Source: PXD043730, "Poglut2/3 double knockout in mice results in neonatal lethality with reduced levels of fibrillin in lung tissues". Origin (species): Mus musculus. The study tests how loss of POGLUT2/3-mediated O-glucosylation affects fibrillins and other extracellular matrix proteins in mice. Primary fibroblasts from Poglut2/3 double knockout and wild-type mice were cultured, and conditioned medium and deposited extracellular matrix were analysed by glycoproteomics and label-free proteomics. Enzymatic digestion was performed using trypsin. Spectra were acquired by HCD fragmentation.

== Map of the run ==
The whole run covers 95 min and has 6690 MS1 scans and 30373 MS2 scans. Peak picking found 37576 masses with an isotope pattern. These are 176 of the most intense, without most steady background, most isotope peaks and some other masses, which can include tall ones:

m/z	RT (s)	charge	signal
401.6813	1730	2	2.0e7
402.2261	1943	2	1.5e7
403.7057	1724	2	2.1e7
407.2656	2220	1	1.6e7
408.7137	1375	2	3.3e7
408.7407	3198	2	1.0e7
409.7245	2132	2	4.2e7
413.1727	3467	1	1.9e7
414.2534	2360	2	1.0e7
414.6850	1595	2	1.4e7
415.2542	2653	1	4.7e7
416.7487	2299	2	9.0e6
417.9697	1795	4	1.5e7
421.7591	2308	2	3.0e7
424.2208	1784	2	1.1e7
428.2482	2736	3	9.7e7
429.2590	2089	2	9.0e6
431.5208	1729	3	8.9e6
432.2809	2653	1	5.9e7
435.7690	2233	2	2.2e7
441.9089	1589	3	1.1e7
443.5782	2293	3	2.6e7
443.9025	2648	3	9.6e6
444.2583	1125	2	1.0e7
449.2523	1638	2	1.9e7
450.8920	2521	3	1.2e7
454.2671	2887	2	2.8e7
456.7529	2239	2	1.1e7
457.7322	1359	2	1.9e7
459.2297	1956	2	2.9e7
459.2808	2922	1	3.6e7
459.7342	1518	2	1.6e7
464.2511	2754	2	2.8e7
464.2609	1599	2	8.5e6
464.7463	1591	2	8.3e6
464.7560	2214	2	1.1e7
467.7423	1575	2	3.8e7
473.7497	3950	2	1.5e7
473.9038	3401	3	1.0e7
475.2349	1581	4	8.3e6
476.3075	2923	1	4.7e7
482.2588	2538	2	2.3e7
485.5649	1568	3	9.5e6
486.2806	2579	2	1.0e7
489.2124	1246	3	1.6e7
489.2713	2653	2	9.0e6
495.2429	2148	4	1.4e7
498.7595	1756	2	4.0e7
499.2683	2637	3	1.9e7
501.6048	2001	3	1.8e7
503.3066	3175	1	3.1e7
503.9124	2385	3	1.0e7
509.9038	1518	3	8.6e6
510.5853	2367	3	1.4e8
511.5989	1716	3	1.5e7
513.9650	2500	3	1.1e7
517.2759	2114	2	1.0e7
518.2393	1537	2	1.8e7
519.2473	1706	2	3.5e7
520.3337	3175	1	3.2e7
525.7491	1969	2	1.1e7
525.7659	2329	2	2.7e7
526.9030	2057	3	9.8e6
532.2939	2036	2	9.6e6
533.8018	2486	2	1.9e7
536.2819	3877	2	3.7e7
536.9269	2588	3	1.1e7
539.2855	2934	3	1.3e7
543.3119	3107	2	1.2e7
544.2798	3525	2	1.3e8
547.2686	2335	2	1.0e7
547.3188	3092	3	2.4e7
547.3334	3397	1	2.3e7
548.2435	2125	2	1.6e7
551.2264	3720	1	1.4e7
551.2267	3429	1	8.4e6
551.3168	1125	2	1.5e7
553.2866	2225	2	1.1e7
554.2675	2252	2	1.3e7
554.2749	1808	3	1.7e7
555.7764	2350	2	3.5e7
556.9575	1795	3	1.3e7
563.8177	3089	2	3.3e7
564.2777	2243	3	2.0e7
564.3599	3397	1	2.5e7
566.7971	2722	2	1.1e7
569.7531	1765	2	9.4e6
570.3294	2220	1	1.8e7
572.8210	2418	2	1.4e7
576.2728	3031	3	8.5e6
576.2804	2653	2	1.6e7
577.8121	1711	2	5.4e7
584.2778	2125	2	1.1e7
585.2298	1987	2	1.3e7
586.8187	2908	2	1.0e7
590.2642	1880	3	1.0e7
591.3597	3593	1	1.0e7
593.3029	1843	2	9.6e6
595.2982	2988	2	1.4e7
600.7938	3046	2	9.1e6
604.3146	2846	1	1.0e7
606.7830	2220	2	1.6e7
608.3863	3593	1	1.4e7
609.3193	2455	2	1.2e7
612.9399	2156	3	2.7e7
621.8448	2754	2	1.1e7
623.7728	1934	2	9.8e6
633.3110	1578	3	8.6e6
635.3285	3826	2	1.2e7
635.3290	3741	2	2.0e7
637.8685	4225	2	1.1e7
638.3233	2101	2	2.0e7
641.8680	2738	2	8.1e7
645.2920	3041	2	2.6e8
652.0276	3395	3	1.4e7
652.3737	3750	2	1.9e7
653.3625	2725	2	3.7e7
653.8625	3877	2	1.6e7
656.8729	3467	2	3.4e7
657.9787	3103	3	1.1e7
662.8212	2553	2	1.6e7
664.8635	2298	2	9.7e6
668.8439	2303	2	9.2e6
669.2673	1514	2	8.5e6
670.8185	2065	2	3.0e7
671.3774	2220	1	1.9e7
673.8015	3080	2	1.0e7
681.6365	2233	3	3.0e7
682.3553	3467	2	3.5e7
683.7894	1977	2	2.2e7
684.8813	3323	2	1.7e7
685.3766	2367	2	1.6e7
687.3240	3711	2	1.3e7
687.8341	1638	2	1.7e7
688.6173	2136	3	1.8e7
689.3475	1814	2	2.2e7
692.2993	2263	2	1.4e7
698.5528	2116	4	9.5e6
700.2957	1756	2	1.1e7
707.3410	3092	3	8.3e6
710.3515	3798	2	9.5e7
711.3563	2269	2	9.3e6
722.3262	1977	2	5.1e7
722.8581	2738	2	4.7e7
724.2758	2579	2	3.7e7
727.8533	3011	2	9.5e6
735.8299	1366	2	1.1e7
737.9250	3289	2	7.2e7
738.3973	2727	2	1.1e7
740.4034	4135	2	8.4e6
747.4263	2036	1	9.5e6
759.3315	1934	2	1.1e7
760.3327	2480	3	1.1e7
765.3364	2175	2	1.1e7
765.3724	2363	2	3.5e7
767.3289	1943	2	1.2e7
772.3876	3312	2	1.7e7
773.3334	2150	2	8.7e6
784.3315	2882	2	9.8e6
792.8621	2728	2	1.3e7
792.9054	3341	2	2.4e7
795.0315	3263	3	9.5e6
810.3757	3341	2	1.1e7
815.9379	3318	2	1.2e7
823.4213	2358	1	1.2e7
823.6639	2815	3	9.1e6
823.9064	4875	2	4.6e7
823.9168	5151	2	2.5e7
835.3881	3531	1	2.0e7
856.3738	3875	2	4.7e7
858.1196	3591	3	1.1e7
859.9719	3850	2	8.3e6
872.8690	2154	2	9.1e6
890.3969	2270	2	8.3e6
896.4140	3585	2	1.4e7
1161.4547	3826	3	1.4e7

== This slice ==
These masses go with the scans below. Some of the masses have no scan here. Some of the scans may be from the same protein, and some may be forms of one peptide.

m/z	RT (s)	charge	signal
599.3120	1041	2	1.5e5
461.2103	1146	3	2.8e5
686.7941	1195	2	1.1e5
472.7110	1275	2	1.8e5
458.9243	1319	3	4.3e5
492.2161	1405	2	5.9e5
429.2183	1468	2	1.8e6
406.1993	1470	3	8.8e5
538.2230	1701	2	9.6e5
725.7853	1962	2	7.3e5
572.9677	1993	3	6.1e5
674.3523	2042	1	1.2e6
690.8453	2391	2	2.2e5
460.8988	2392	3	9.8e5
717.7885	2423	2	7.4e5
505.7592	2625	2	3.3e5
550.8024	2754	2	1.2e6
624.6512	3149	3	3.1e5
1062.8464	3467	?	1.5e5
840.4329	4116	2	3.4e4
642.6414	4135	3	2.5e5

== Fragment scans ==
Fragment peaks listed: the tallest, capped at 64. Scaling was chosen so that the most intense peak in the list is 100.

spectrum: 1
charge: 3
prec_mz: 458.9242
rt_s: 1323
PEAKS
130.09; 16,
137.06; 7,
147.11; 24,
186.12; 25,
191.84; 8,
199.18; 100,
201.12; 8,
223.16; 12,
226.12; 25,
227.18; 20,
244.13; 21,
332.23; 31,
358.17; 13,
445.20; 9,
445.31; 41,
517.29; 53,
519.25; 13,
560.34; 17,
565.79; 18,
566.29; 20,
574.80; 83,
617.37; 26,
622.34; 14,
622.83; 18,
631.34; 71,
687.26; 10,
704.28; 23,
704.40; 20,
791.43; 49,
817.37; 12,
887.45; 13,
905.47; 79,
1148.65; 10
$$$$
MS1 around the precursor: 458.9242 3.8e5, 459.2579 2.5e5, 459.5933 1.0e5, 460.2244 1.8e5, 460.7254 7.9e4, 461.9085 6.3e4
Candidate peptides:
1. LLDKNSSGDIGKK (99%)
From: SPARC-related modular calcium-binding protein 2 (Smoc2, Q8CD91)
Interpreted peaks: 130.09 y1-NH3, 147.11 y1, 186.12 GK internal, 199.18 a2, 223.16 y4(2+), 227.18 b2, 244.13 DK internal, 332.23 y3, 358.17 DKN internal, 445.31 y4, 517.29 y10(2+), 560.34 y5, 565.79 y11-H2O(2+), 566.29 y11-NH3(2+), 574.80 y11(2+), 617.37 y6, 622.34 y12-H2O(2+), 622.83 y12-NH3(2+), 631.34 y12(2+), 704.40 y7, 791.43 y8, 887.45 y9-H2O, 905.47 y9

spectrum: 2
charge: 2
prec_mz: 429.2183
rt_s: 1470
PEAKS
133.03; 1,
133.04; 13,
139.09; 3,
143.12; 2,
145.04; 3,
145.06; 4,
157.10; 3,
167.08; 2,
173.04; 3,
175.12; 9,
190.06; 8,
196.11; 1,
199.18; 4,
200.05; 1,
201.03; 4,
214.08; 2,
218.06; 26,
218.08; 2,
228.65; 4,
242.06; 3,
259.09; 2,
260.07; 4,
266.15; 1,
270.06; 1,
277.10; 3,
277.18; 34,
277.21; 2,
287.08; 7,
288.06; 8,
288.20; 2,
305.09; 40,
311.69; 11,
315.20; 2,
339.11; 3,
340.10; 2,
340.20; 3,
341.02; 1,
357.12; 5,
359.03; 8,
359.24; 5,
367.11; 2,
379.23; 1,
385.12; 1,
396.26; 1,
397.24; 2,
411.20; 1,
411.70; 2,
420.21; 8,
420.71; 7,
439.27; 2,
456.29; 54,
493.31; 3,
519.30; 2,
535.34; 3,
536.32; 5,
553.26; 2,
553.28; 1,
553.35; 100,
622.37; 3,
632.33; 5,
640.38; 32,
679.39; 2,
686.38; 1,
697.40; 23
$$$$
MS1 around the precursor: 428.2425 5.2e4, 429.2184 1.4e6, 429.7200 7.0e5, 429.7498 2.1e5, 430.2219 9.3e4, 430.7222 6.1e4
Candidate peptides:
1. C[Carbamidomethyl]GSPPALR (99%)
From: Leucine-rich repeat-containing protein 17 (Lrrc17, Q9CXD9)
Interpreted peaks: 133.04 a1, 145.06 GS internal, 175.12 y1, 190.06 a2, 200.05 b2-H2O, 218.06 b2, 228.65 y4(2+), 266.15 PPA internal, 277.10 a3, 277.18 y5(2+), 287.08 b3-H2O, 288.20 y2, 305.09 b3, 311.69 y6-H2O(2+), 340.20 y7-H2O(2+), 359.24 y3, 379.23 PPAL internal, 420.21 precursor-H2O(2+), 420.71 precursor-NH3(2+), 439.27 y4-NH3, 456.29 y4, 536.32 y5-NH3, 553.35 y5, 622.37 y6-H2O, 640.38 y6, 679.39 y7-H2O, 697.40 y7

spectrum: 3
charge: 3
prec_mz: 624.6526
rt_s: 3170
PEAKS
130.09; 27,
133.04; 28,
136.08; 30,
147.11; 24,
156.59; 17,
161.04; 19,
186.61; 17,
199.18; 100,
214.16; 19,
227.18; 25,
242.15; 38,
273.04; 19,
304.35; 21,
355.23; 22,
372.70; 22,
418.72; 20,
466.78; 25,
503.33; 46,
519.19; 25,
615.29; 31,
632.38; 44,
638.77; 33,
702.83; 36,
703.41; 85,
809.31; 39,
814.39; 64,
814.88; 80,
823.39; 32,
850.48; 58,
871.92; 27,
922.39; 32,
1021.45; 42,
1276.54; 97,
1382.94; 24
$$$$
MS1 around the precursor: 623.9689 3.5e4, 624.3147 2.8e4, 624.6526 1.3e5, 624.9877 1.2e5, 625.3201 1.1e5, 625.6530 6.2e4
Candidate peptides:
1. LLQLKPQELC[Carbamidomethyl]DEEEK (99%)
From: Leucine-rich repeat-containing protein 17 (Lrrc17, Q9CXD9)
Interpreted peaks: 130.09 y1-NH3, 133.04 immonium C(cam), 147.11 y1, 199.18 a2, 214.16 LQ-CO internal, 227.18 b2, 242.15 LQ internal, 355.23 b3, 466.78 b8-H2O(2+), 638.77 y10(2+), 702.83 y11(2+), 809.31 y6, 814.39 y13-H2O(2+), 814.88 y13-NH3(2+), 823.39 y13(2+), 922.39 y7, 1276.54 y10

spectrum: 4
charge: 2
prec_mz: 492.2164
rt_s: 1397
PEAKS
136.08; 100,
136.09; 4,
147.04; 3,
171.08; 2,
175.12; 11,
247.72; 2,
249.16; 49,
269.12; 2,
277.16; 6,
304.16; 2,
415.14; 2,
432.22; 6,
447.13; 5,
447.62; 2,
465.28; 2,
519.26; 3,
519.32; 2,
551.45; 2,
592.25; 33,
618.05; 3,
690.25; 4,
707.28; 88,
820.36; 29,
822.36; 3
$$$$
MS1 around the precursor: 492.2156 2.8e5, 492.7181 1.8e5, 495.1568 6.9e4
Candidate peptides:
1. YLDC[Carbamidomethyl]QER (99%)
From: Leucine-rich repeat-containing protein 17 (Lrrc17, Q9CXD9)
Interpreted peaks: 136.08 immonium Y, 175.12 y1, 249.16 a2, 277.16 b2, 304.16 y2, 432.22 y3, 592.25 y4, 690.25 y5-NH3, 707.28 y5, 820.36 y6

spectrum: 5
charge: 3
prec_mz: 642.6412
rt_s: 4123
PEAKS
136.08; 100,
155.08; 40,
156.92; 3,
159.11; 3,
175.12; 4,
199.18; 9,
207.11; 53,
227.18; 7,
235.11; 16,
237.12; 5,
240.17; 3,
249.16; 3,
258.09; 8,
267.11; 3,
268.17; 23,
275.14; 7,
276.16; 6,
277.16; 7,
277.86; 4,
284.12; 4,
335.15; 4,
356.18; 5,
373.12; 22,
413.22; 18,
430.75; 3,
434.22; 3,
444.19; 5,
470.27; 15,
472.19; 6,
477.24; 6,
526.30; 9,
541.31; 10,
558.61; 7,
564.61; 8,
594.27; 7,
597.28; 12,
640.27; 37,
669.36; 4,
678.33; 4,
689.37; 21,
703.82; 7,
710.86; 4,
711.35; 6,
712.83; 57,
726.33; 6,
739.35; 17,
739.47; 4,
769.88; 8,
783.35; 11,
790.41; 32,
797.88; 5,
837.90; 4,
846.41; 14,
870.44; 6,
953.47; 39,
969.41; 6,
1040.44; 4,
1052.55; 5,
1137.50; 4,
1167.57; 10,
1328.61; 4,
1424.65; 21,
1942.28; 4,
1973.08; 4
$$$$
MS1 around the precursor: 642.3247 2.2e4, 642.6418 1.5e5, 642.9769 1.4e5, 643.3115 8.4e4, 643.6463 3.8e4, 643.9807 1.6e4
Candidate peptides:
1. YAPGLPC[Carbamidomethyl]DVYTYLHEK (99%)
From: Leucine-rich repeat-containing protein 17 (Lrrc17, Q9CXD9)
Interpreted peaks: 136.08 immonium Y, 155.08 PG internal, 207.11 y3(2+), 235.11 b2, 249.16 YL-CO internal, 258.09 PC[Carbamidomethyl] internal, 268.17 PGL internal, 276.16 y2, 277.16 YL internal, 373.12 PC[Carbamidomethyl]D internal, 413.22 y3, 472.19 PC[Carbamidomethyl]DV internal, 477.24 y7(2+), 526.30 y4, 564.61 y14(3+), 640.27 PGLPC[Carbamidomethyl]D internal, 689.37 y5, 703.82 y11-H2O(2+), 712.83 y11(2+), 790.41 y6, 797.88 y13(2+), 837.90 y14-NH3(2+), 846.41 y14(2+), 953.47 y7, 1052.55 y8, 1167.57 y9, 1424.65 y11

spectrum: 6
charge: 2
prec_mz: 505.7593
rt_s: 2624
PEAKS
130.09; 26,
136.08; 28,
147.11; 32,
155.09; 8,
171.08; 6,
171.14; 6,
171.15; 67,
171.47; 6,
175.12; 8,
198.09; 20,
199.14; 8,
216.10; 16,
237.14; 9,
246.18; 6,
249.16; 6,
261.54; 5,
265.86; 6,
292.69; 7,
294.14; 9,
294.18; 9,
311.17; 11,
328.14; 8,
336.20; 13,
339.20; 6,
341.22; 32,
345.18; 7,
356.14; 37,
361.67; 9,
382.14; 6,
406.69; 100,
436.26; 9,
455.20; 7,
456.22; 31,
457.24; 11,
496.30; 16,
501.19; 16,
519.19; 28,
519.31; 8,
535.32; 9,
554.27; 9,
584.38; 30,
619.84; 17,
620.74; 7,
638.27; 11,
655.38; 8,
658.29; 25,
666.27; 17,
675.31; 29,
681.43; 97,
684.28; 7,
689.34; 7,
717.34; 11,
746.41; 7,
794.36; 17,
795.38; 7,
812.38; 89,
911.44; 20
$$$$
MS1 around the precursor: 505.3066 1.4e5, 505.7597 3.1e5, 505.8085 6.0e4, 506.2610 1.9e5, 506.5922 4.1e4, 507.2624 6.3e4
Candidate peptides:
1. VVHW[Dioxidation]YFK (90%)
From: SPARC-related modular calcium-binding protein 2 (Smoc2, Q8CD91)
Interpreted peaks: 130.09 y1-NH3, 136.08 immonium Y, 147.11 y1, 171.15 a2, 199.14 b2, 237.14 VH internal, 294.18 y2, 328.14 HW[Dioxidation]-CO internal, 336.20 b3, 356.14 HW[Dioxidation] internal, 382.14 W[Dioxidation]Y internal, 406.69 y5(2+), 455.20 VHW[Dioxidation] internal, 456.22 y6(2+), 457.24 y3, 554.27 b4, 658.29 y4-NH3, 666.27 HW[Dioxidation]YF internal, 675.31 y4, 689.34 a5, 717.34 b5, 812.38 y5, 911.44 y6

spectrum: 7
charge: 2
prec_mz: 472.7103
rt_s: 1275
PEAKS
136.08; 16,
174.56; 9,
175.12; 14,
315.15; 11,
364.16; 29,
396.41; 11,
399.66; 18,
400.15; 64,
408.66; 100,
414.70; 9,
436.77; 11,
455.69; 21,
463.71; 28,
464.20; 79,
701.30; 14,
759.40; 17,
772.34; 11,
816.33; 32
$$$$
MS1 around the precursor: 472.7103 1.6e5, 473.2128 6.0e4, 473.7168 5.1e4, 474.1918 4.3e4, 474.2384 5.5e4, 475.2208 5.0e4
Candidate peptides: no confident match

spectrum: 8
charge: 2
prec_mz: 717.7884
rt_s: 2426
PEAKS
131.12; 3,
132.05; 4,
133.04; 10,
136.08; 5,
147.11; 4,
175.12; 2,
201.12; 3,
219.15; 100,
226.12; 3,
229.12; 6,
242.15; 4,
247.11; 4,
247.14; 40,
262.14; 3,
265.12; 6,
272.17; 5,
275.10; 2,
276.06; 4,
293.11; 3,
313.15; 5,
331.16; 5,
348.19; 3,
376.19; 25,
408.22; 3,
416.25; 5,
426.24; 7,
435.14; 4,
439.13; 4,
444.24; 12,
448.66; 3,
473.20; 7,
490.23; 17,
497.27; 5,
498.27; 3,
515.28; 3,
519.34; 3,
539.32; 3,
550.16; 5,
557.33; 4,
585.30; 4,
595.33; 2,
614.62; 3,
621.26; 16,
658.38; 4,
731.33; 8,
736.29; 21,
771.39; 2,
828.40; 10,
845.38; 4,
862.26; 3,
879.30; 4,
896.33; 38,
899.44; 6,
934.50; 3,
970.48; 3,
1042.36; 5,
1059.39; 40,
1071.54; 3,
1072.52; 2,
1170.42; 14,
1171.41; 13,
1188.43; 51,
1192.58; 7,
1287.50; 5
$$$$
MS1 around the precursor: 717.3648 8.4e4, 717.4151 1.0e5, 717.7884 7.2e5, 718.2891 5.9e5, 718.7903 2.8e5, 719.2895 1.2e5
Candidate peptides:
1. FVEYC[Carbamidomethyl]DMNNDK (99%)
From: SPARC-related modular calcium-binding protein 2 (Smoc2, Q8CD91)
Interpreted peaks: 133.04 immonium C(cam), 136.08 immonium Y, 147.11 y1, 201.12 VE-CO internal, 219.15 a2, 229.12 VE internal, 247.14 b2, 262.14 y2, 265.12 EY-CO internal, 275.10 EY-H2O internal, 276.06 C[Carbamidomethyl]D internal, 293.11 EY internal, 348.19 a3, 376.19 b3, 448.66 y7(2+), 473.20 y4-NH3, 490.23 y4, 621.26 y5, 736.29 y6, 879.30 y7-NH3, 896.33 y7, 1042.36 b8-NH3, 1059.39 b8, 1170.42 y9-H2O, 1171.41 y9-NH3, 1188.43 y9, 1287.50 y10

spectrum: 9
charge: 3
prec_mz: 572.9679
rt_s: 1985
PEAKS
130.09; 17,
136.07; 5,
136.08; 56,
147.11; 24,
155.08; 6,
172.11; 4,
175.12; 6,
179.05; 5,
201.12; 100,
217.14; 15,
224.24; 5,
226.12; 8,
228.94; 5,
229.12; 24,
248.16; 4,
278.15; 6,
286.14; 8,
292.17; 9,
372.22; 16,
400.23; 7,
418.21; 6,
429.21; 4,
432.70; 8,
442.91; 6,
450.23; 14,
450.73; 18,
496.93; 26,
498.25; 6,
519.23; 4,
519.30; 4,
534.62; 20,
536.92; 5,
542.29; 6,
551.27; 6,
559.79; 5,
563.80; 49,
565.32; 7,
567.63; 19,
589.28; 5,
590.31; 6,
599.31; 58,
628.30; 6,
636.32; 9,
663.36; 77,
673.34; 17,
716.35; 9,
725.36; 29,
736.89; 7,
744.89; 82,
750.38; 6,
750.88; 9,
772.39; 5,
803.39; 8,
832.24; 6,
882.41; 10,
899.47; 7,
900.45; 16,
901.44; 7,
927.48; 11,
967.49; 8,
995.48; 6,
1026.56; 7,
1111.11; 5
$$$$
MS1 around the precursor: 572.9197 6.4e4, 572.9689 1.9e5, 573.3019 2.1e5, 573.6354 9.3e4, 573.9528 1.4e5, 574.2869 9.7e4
Candidate peptides:
1. DLYKNRPLQGC[Carbamidomethyl]PGAK (99%)
From: SPARC-related modular calcium-binding protein 2 (Smoc2, Q8CD91)
Interpreted peaks: 130.09 y1-NH3, 136.08 immonium Y, 147.11 y1, 155.08 PG internal, 201.12 a2, 226.12 PGA internal, 229.12 b2, 292.17 YK internal, 372.22 y4, 496.93 y13(3+), 519.30 LYKN internal, 534.62 y14(3+), 542.29 y10(2+), 589.28 y6, 599.31 y11(2+), 663.36 y12(2+), 673.34 b11(2+), 744.89 y13(2+), 750.38 b13(2+), 750.88 b13(2+) isotope, 927.48 y9

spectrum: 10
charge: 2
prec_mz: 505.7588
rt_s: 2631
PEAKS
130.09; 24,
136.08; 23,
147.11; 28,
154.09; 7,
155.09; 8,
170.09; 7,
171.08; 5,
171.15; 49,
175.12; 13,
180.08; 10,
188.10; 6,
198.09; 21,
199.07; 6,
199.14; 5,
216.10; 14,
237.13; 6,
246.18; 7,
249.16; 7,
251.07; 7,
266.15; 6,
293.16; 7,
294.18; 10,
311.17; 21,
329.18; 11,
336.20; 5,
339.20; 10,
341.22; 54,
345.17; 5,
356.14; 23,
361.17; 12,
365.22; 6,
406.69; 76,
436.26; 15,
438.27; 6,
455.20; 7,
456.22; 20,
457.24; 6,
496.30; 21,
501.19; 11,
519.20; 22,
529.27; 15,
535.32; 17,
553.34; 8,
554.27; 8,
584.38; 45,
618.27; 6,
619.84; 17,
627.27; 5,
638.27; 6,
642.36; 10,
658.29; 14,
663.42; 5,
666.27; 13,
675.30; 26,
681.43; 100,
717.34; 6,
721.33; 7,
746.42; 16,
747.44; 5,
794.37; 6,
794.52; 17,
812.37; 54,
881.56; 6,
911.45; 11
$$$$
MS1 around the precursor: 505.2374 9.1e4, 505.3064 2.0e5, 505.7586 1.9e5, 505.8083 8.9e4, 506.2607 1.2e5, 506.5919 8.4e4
The same precursor as scan 6 and at about the same time. Recurring here: that scan's y1, y2, y3, y4, y5, y5(2+), y6 and y6(2+).
Candidate peptides:
1. VVHW[Dioxidation]YFK (90%)
From: SPARC-related modular calcium-binding protein 2 (Smoc2, Q8CD91)
Interpreted peaks: 130.09 y1-NH3, 136.08 immonium Y, 147.11 y1, 171.15 a2, 199.14 b2, 294.18 y2, 336.20 b3, 406.69 y5(2+), 455.20 VHW[Dioxidation] internal, 456.22 y6(2+), 457.24 y3, 519.20 HW[Dioxidation]Y internal, 554.27 b4, 618.27 VHW[Dioxidation]Y internal, 658.29 y4-NH3, 666.27 HW[Dioxidation]YF internal, 675.30 y4, 717.34 b5, 812.37 y5, 911.45 y6

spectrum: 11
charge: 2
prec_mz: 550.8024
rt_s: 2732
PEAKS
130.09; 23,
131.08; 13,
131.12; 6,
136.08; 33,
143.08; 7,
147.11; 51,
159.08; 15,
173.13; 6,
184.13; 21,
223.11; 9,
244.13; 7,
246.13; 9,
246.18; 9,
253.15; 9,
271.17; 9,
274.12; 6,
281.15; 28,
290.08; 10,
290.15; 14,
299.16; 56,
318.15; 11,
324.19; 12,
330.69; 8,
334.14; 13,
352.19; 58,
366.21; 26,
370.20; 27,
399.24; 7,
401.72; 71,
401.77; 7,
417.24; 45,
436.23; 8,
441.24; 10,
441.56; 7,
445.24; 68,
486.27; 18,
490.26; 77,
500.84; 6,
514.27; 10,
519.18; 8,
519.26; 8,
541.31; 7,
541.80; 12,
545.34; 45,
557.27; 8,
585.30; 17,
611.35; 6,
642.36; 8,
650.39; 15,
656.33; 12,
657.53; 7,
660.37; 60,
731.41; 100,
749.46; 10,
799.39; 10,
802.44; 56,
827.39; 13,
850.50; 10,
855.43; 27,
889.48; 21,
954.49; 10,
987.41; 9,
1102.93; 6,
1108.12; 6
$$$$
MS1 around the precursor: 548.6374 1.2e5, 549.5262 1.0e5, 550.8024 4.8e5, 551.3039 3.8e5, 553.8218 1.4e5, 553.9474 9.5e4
Candidate peptides: no reliable match

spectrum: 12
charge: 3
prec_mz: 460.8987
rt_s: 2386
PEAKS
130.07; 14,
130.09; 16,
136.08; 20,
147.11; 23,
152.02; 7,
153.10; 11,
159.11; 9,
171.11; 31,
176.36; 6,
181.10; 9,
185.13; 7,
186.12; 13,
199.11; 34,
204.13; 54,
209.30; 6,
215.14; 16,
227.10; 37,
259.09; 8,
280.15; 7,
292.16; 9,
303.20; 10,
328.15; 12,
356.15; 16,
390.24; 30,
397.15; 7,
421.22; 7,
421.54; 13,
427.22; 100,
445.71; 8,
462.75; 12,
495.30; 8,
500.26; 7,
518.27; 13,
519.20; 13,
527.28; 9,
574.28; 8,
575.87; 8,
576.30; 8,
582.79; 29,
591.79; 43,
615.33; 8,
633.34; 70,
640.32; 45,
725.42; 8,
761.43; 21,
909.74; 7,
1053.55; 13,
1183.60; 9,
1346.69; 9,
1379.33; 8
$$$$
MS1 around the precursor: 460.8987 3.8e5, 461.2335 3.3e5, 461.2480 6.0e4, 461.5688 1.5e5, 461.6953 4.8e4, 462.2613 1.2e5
Candidate peptides:
1. TPEEYKGWSVGK (99%)
From: Leucine-rich repeat-containing protein 17 (Lrrc17, Q9CXD9)
Interpreted peaks: 130.09 y1-NH3, 136.08 immonium Y, 147.11 y1, 171.11 a2, 181.10 b2-H2O, 186.12 y2-H2O, 199.11 b2, 204.13 y2, 227.10 PE internal, 259.09 EE internal, 280.15 y5-NH3(2+), 292.16 YK internal, 303.20 y3, 328.15 b3, 356.15 PEE internal, 390.24 y4, 427.22 y11(3+), 462.75 y8(2+), 518.27 y9-H2O(2+), 527.28 y9(2+), 582.79 y10-H2O(2+), 591.79 y10(2+), 615.33 y6-H2O, 633.34 y6, 640.32 y11(2+), 761.43 y7, 1053.55 y9

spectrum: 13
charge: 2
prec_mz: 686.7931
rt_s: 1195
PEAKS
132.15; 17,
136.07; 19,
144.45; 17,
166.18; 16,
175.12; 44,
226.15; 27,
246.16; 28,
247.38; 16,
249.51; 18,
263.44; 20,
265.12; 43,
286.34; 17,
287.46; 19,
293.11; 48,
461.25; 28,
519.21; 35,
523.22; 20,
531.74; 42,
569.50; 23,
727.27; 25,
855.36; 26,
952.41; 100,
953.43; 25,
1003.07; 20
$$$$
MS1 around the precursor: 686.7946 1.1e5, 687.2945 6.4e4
Candidate peptides:
1. YEQPKC[Trioxidation]DNTAR (90%)
From: SPARC-related modular calcium-binding protein 2 (Smoc2, Q8CD91)
Interpreted peaks: 136.07 immonium Y, 175.12 y1, 226.15 PK internal, 246.16 y2, 265.12 a2, 293.11 b2, 461.25 y4, 531.74 y9-H2O(2+), 727.27 y6, 855.36 y7, 952.41 y8

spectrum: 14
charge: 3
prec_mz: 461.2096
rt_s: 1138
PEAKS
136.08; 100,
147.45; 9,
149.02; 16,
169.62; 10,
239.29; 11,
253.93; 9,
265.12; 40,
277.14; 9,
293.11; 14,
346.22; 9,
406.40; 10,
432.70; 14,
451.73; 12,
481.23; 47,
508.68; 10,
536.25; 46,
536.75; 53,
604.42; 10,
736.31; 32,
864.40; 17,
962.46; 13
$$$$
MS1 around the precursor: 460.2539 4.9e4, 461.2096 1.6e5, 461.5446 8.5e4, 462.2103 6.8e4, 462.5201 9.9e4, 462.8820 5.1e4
Compared with scan 13, the neutral mass is about 9.04 Da heavier. Shared peaks include that scan's b2. Shifted by that mass: that scan's y6 to 736.31, y7 to 864.40.
Candidate peptides:
1. YEQPKC[Carbamidomethyl]DNTAR (90%)
From: SPARC-related modular calcium-binding protein 2 (Smoc2, Q8CD91)
Interpreted peaks: 136.08 immonium Y, 265.12 a2, 293.11 b2, 432.70 y7(2+), 481.23 y8(2+), 536.25 y9-H2O(2+), 536.75 y9-NH3(2+), 736.31 y6, 864.40 y7

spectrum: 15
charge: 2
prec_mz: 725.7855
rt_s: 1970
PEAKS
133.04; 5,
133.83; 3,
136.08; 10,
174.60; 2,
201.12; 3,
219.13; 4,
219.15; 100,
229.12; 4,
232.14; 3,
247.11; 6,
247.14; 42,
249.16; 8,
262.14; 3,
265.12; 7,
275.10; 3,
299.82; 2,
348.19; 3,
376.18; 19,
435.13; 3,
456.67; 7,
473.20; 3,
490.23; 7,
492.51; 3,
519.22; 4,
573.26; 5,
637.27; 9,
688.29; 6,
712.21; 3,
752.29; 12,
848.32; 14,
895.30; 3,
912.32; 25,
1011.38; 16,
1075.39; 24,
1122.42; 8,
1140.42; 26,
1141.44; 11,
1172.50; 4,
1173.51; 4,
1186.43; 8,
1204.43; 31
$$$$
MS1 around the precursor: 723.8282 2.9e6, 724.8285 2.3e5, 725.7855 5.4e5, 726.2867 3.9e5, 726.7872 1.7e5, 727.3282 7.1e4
Against scan 8, this peptide measures about 15.99 Da heavier. Recurring here: scan 8's b2, b3, y2 and y4. Moved by the same mass, divided by the ion's charge: that scan's b8 to 1075.39, y5 to 637.27, y6 to 752.29, y7 to 912.32, y7(2+) to 456.67.
Candidate peptides:
1. FVEYC[Carbamidomethyl]DM[Oxidation]NNDK (99%)
From: SPARC-related modular calcium-binding protein 2 (Smoc2, Q8CD91)
Interpreted peaks: 133.04 immonium C(cam), 136.08 immonium Y, 201.12 VE-CO internal, 219.15 a2, 229.12 VE internal, 247.14 b2, 262.14 y2, 348.19 a3, 376.18 b3, 456.67 y7(2+), 473.20 y4-NH3, 490.23 y4, 573.26 y5-CH4SO, 637.27 y5, 688.29 y6-CH4SO, 752.29 y6, 848.32 y7-CH4SO, 895.30 y7-NH3, 912.32 y7, 1011.38 y8-CH4SO, 1075.39 b8, 1140.42 y9-CH4SO, 1186.43 y9-H2O, 1204.43 y9

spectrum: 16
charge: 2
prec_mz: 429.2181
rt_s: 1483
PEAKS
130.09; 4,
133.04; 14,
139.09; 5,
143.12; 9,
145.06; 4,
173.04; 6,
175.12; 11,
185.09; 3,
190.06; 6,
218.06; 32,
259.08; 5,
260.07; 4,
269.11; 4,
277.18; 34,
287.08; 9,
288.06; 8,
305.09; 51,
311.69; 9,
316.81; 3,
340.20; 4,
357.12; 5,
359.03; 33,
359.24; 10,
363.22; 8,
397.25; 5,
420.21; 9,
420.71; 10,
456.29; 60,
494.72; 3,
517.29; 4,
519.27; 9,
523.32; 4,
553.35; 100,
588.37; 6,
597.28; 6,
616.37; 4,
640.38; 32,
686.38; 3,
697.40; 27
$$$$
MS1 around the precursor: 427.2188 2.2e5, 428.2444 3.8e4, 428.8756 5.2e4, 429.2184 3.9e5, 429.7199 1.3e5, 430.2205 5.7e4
Same precursor as scan 2 and at about the same time. The peaks in common include scan 2's b3, y1, y3, y4, y5, y5(2+), y6 and y7.
Candidate peptides:
1. C[Carbamidomethyl]GSPPALR (99%)
From: Leucine-rich repeat-containing protein 17 (Lrrc17, Q9CXD9)
Interpreted peaks: 133.04 a1, 145.06 GS internal, 175.12 y1, 185.09 SP internal, 190.06 a2, 218.06 b2, 277.18 y5(2+), 287.08 b3-H2O, 305.09 b3, 311.69 y6-H2O(2+), 340.20 y7-H2O(2+), 359.24 y3, 420.21 precursor-H2O(2+), 420.71 precursor-NH3(2+), 456.29 y4, 553.35 y5, 640.38 y6, 697.40 y7

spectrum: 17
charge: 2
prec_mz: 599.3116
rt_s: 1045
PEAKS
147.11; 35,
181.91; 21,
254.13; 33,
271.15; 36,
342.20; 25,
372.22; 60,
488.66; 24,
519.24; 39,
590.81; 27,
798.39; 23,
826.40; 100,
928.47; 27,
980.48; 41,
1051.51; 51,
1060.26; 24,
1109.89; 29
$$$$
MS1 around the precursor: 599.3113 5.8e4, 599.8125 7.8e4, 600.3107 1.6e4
Candidate peptides:
1. NRPLQGC[Carbamidomethyl]PGAK (90%)
From: SPARC-related modular calcium-binding protein 2 (Smoc2, Q8CD91)
Interpreted peaks: 147.11 y1, 254.13 b2-NH3, 271.15 b2, 372.22 y4, 826.40 b7, 980.48 b9, 1051.51 b10

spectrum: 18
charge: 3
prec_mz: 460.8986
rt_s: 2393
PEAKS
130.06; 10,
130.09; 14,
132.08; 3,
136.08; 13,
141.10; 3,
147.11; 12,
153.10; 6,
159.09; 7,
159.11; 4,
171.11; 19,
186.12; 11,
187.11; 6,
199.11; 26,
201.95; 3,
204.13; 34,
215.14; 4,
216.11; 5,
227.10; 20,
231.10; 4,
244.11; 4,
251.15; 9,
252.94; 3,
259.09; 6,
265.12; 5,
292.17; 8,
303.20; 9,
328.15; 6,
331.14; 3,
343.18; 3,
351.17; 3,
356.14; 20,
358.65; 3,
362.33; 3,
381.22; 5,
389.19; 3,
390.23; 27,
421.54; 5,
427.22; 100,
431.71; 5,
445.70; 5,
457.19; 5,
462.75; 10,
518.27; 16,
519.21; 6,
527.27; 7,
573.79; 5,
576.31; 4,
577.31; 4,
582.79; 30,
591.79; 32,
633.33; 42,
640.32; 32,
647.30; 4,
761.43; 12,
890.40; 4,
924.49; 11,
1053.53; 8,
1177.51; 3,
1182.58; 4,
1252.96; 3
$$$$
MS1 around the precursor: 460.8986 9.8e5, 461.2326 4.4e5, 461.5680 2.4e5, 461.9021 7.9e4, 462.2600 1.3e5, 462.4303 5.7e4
Same precursor as scan 12 and at about the same time. Recurring here: scan 12's y6, y7, y8(2+), y9, y9(2+), y10(2+), y11(2+) and y11(3+).
Candidate peptides:
1. TPEEYKGWSVGK (99%)
From: Leucine-rich repeat-containing protein 17 (Lrrc17, Q9CXD9)
Interpreted peaks: 130.09 y1-NH3, 136.08 immonium Y, 147.11 y1, 159.09 immonium W, 171.11 a2, 186.12 y2-H2O, 187.11 y2-NH3, 199.11 b2, 204.13 y2, 216.11 GW-CO internal, 227.10 PE internal, 231.10 EE-CO internal, 244.11 GW internal, 259.09 EE internal, 292.17 YK internal, 303.20 y3, 328.15 b3, 331.14 GWS internal, 356.14 PEE internal, 381.22 y7(2+), 390.23 y4, 427.22 y11(3+), 457.19 b4, 462.75 y8(2+), 518.27 y9-H2O(2+), 519.21 PEEY internal, 527.27 y9(2+), 576.31 y5, 582.79 y10-H2O(2+), 591.79 y10(2+), 633.33 y6, 640.32 y11(2+), 647.30 PEEYK internal, 761.43 y7, 924.49 y8, 1053.53 y9, 1182.58 y10

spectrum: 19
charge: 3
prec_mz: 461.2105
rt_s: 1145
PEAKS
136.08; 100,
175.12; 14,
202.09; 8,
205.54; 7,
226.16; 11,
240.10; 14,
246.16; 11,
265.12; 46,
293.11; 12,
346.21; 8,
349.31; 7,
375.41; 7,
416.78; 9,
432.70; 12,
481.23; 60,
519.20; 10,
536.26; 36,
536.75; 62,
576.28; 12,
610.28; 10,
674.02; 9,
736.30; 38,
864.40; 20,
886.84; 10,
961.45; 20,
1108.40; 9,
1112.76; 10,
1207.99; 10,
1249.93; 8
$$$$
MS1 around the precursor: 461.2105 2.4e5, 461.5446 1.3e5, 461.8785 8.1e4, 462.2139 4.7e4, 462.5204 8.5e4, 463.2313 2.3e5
The same precursor as scan 14 and at about the same time. Recurring here: scan 14's b2, y6, y7, y7(2+) and y8(2+).
Candidate peptides:
1. YEQPKC[Carbamidomethyl]DNTAR (99%)
From: SPARC-related modular calcium-binding protein 2 (Smoc2, Q8CD91)
Interpreted peaks: 136.08 immonium Y, 175.12 y1, 226.16 PK internal, 246.16 y2, 265.12 a2, 293.11 b2, 432.70 y7(2+), 481.23 y8(2+), 536.26 y9-H2O(2+), 576.28 y5, 736.30 y6, 864.40 y7, 961.45 y8

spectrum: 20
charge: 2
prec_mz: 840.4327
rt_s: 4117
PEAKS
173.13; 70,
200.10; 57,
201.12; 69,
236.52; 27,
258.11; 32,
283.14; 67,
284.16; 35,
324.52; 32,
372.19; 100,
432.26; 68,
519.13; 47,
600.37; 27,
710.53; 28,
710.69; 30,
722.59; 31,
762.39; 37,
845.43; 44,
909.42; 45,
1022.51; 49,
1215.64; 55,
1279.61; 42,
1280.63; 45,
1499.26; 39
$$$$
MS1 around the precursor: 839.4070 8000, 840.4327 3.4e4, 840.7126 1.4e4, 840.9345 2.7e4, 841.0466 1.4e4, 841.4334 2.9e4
Candidate peptides:
1. SITVQELM[Oxidation]GC[Carbamidomethyl]LGVTR (90%)
From: SPARC-related modular calcium-binding protein 2 (Smoc2, Q8CD91)
Interpreted peaks: 173.13 a2, 201.12 b2, 284.16 b3-H2O, 432.26 y4, 762.39 y7, 845.43 y8-CH4SO, 909.42 y8, 1022.51 y9, 1279.61 y11, 1280.63 y11 isotope

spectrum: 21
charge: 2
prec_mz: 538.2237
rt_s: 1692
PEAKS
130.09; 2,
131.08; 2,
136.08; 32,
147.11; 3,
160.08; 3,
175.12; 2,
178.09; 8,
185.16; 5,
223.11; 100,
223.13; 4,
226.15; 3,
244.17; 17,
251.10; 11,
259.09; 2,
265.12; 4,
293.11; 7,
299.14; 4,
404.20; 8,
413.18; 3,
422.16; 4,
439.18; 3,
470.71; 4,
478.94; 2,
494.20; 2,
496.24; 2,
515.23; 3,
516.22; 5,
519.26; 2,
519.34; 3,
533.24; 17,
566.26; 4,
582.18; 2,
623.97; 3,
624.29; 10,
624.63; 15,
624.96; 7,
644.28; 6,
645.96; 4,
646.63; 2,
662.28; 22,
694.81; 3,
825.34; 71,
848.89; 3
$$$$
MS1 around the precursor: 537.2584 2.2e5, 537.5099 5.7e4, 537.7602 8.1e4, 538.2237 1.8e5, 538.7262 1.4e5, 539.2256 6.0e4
Candidate peptides:
1. SYYEEC[Carbamidomethyl]PK (99%)
From: Leucine-rich repeat-containing protein 17 (Lrrc17, Q9CXD9)
Interpreted peaks: 130.09 y1-NH3, 136.08 immonium Y, 147.11 y1, 223.11 a2, 226.15 y2-H2O, 244.17 y2, 251.10 b2, 265.12 YE-CO internal, 293.11 YE internal, 404.20 y3, 413.18 y6(2+), 515.23 y4-H2O, 516.22 y4-NH3, 533.24 y4, 582.18 YEEC[Carbamidomethyl] internal, 662.28 y5, 825.34 y6

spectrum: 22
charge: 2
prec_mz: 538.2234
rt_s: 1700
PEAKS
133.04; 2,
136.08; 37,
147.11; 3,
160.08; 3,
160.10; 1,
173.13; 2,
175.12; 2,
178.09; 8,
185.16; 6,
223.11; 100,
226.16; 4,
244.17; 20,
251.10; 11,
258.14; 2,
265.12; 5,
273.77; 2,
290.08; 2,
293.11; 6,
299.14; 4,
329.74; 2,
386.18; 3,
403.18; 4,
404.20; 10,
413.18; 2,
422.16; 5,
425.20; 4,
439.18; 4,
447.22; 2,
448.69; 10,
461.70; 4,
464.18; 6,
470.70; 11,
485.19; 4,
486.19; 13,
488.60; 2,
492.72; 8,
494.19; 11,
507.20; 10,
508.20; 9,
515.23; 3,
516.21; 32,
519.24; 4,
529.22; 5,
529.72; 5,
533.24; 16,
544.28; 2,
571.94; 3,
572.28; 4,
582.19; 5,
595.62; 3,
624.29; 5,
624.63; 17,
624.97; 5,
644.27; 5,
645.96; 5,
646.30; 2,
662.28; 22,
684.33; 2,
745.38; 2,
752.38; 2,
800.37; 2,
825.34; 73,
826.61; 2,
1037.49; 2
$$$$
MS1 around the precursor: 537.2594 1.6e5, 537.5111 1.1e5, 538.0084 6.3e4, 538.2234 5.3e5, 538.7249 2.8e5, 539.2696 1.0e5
Same precursor as scan 21 and at about the same time. The peaks in common include that scan's b2, y1, y2, y3, y4, y5, y6 and y6(2+).
Candidate peptides:
1. SYYEEC[Carbamidomethyl]PK (99%)
From: Leucine-rich repeat-containing protein 17 (Lrrc17, Q9CXD9)
Interpreted peaks: 133.04 immonium C(cam), 136.08 immonium Y, 147.11 y1, 223.11 a2, 226.16 y2-H2O, 244.17 y2, 251.10 b2, 265.12 YE-CO internal, 290.08 EC[Carbamidomethyl] internal, 293.11 YE internal, 386.18 y3-H2O, 404.20 y3, 413.18 y6(2+), 422.16 YEE internal, 486.19 y7-NH3(2+), 515.23 y4-H2O, 516.21 y4-NH3, 529.22 precursor-H2O(2+), 529.72 precursor-NH3(2+), 533.24 y4, 582.19 YEEC[Carbamidomethyl] internal, 644.27 y5-H2O, 662.28 y5, 825.34 y6

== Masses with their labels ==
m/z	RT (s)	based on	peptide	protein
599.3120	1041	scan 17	NRPLQGC[Carbamidomethyl]PGAK	Smoc2
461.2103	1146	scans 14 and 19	YEQPKC[Carbamidomethyl]DNTAR	Smoc2
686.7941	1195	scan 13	YEQPKC[Trioxidation]DNTAR	Smoc2
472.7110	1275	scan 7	unknown	-
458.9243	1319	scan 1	LLDKNSSGDIGKK	Smoc2
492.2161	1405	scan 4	YLDC[Carbamidomethyl]QER	Lrrc17
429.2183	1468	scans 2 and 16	C[Carbamidomethyl]GSPPALR	Lrrc17
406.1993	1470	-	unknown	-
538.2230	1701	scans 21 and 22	SYYEEC[Carbamidomethyl]PK	Lrrc17
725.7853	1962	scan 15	FVEYC[Carbamidomethyl]DM[Oxidation]NNDK	Smoc2
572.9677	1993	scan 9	DLYKNRPLQGC[Carbamidomethyl]PGAK	Smoc2
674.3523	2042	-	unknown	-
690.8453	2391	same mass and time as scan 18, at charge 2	TPEEYKGWSVGK	Lrrc17
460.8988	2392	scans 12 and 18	TPEEYKGWSVGK	Lrrc17
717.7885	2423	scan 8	FVEYC[Carbamidomethyl]DMNNDK	Smoc2
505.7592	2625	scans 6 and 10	VVHW[Dioxidation]YFK	Smoc2
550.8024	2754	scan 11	unknown	-
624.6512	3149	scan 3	LLQLKPQELC[Carbamidomethyl]DEEEK	Lrrc17
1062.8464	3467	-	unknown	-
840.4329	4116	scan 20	SITVQELM[Oxidation]GC[Carbamidomethyl]LGVTR	Smoc2
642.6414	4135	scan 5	YAPGLPC[Carbamidomethyl]DVYTYLHEK	Lrrc17

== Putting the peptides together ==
- Scans 1, 6, 8, 9, 10, 13, 14, 15, 17, 19 and 20: 7 peptides of SPARC-related modular calcium-binding protein 2 (Smoc2, Q8CD91). These scans cover residues 276-286, 294-308, 351-370 and 392-417 of its 447 residues.
- Scans 2, 3, 4, 5, 12, 16, 18, 21 and 22: 6 peptides of Leucine-rich repeat-containing protein 17 (Lrrc17, Q9CXD9). These scans cover residues 50-72, 194-201, 205-219, 382-393 and 397-404 of its 443 residues.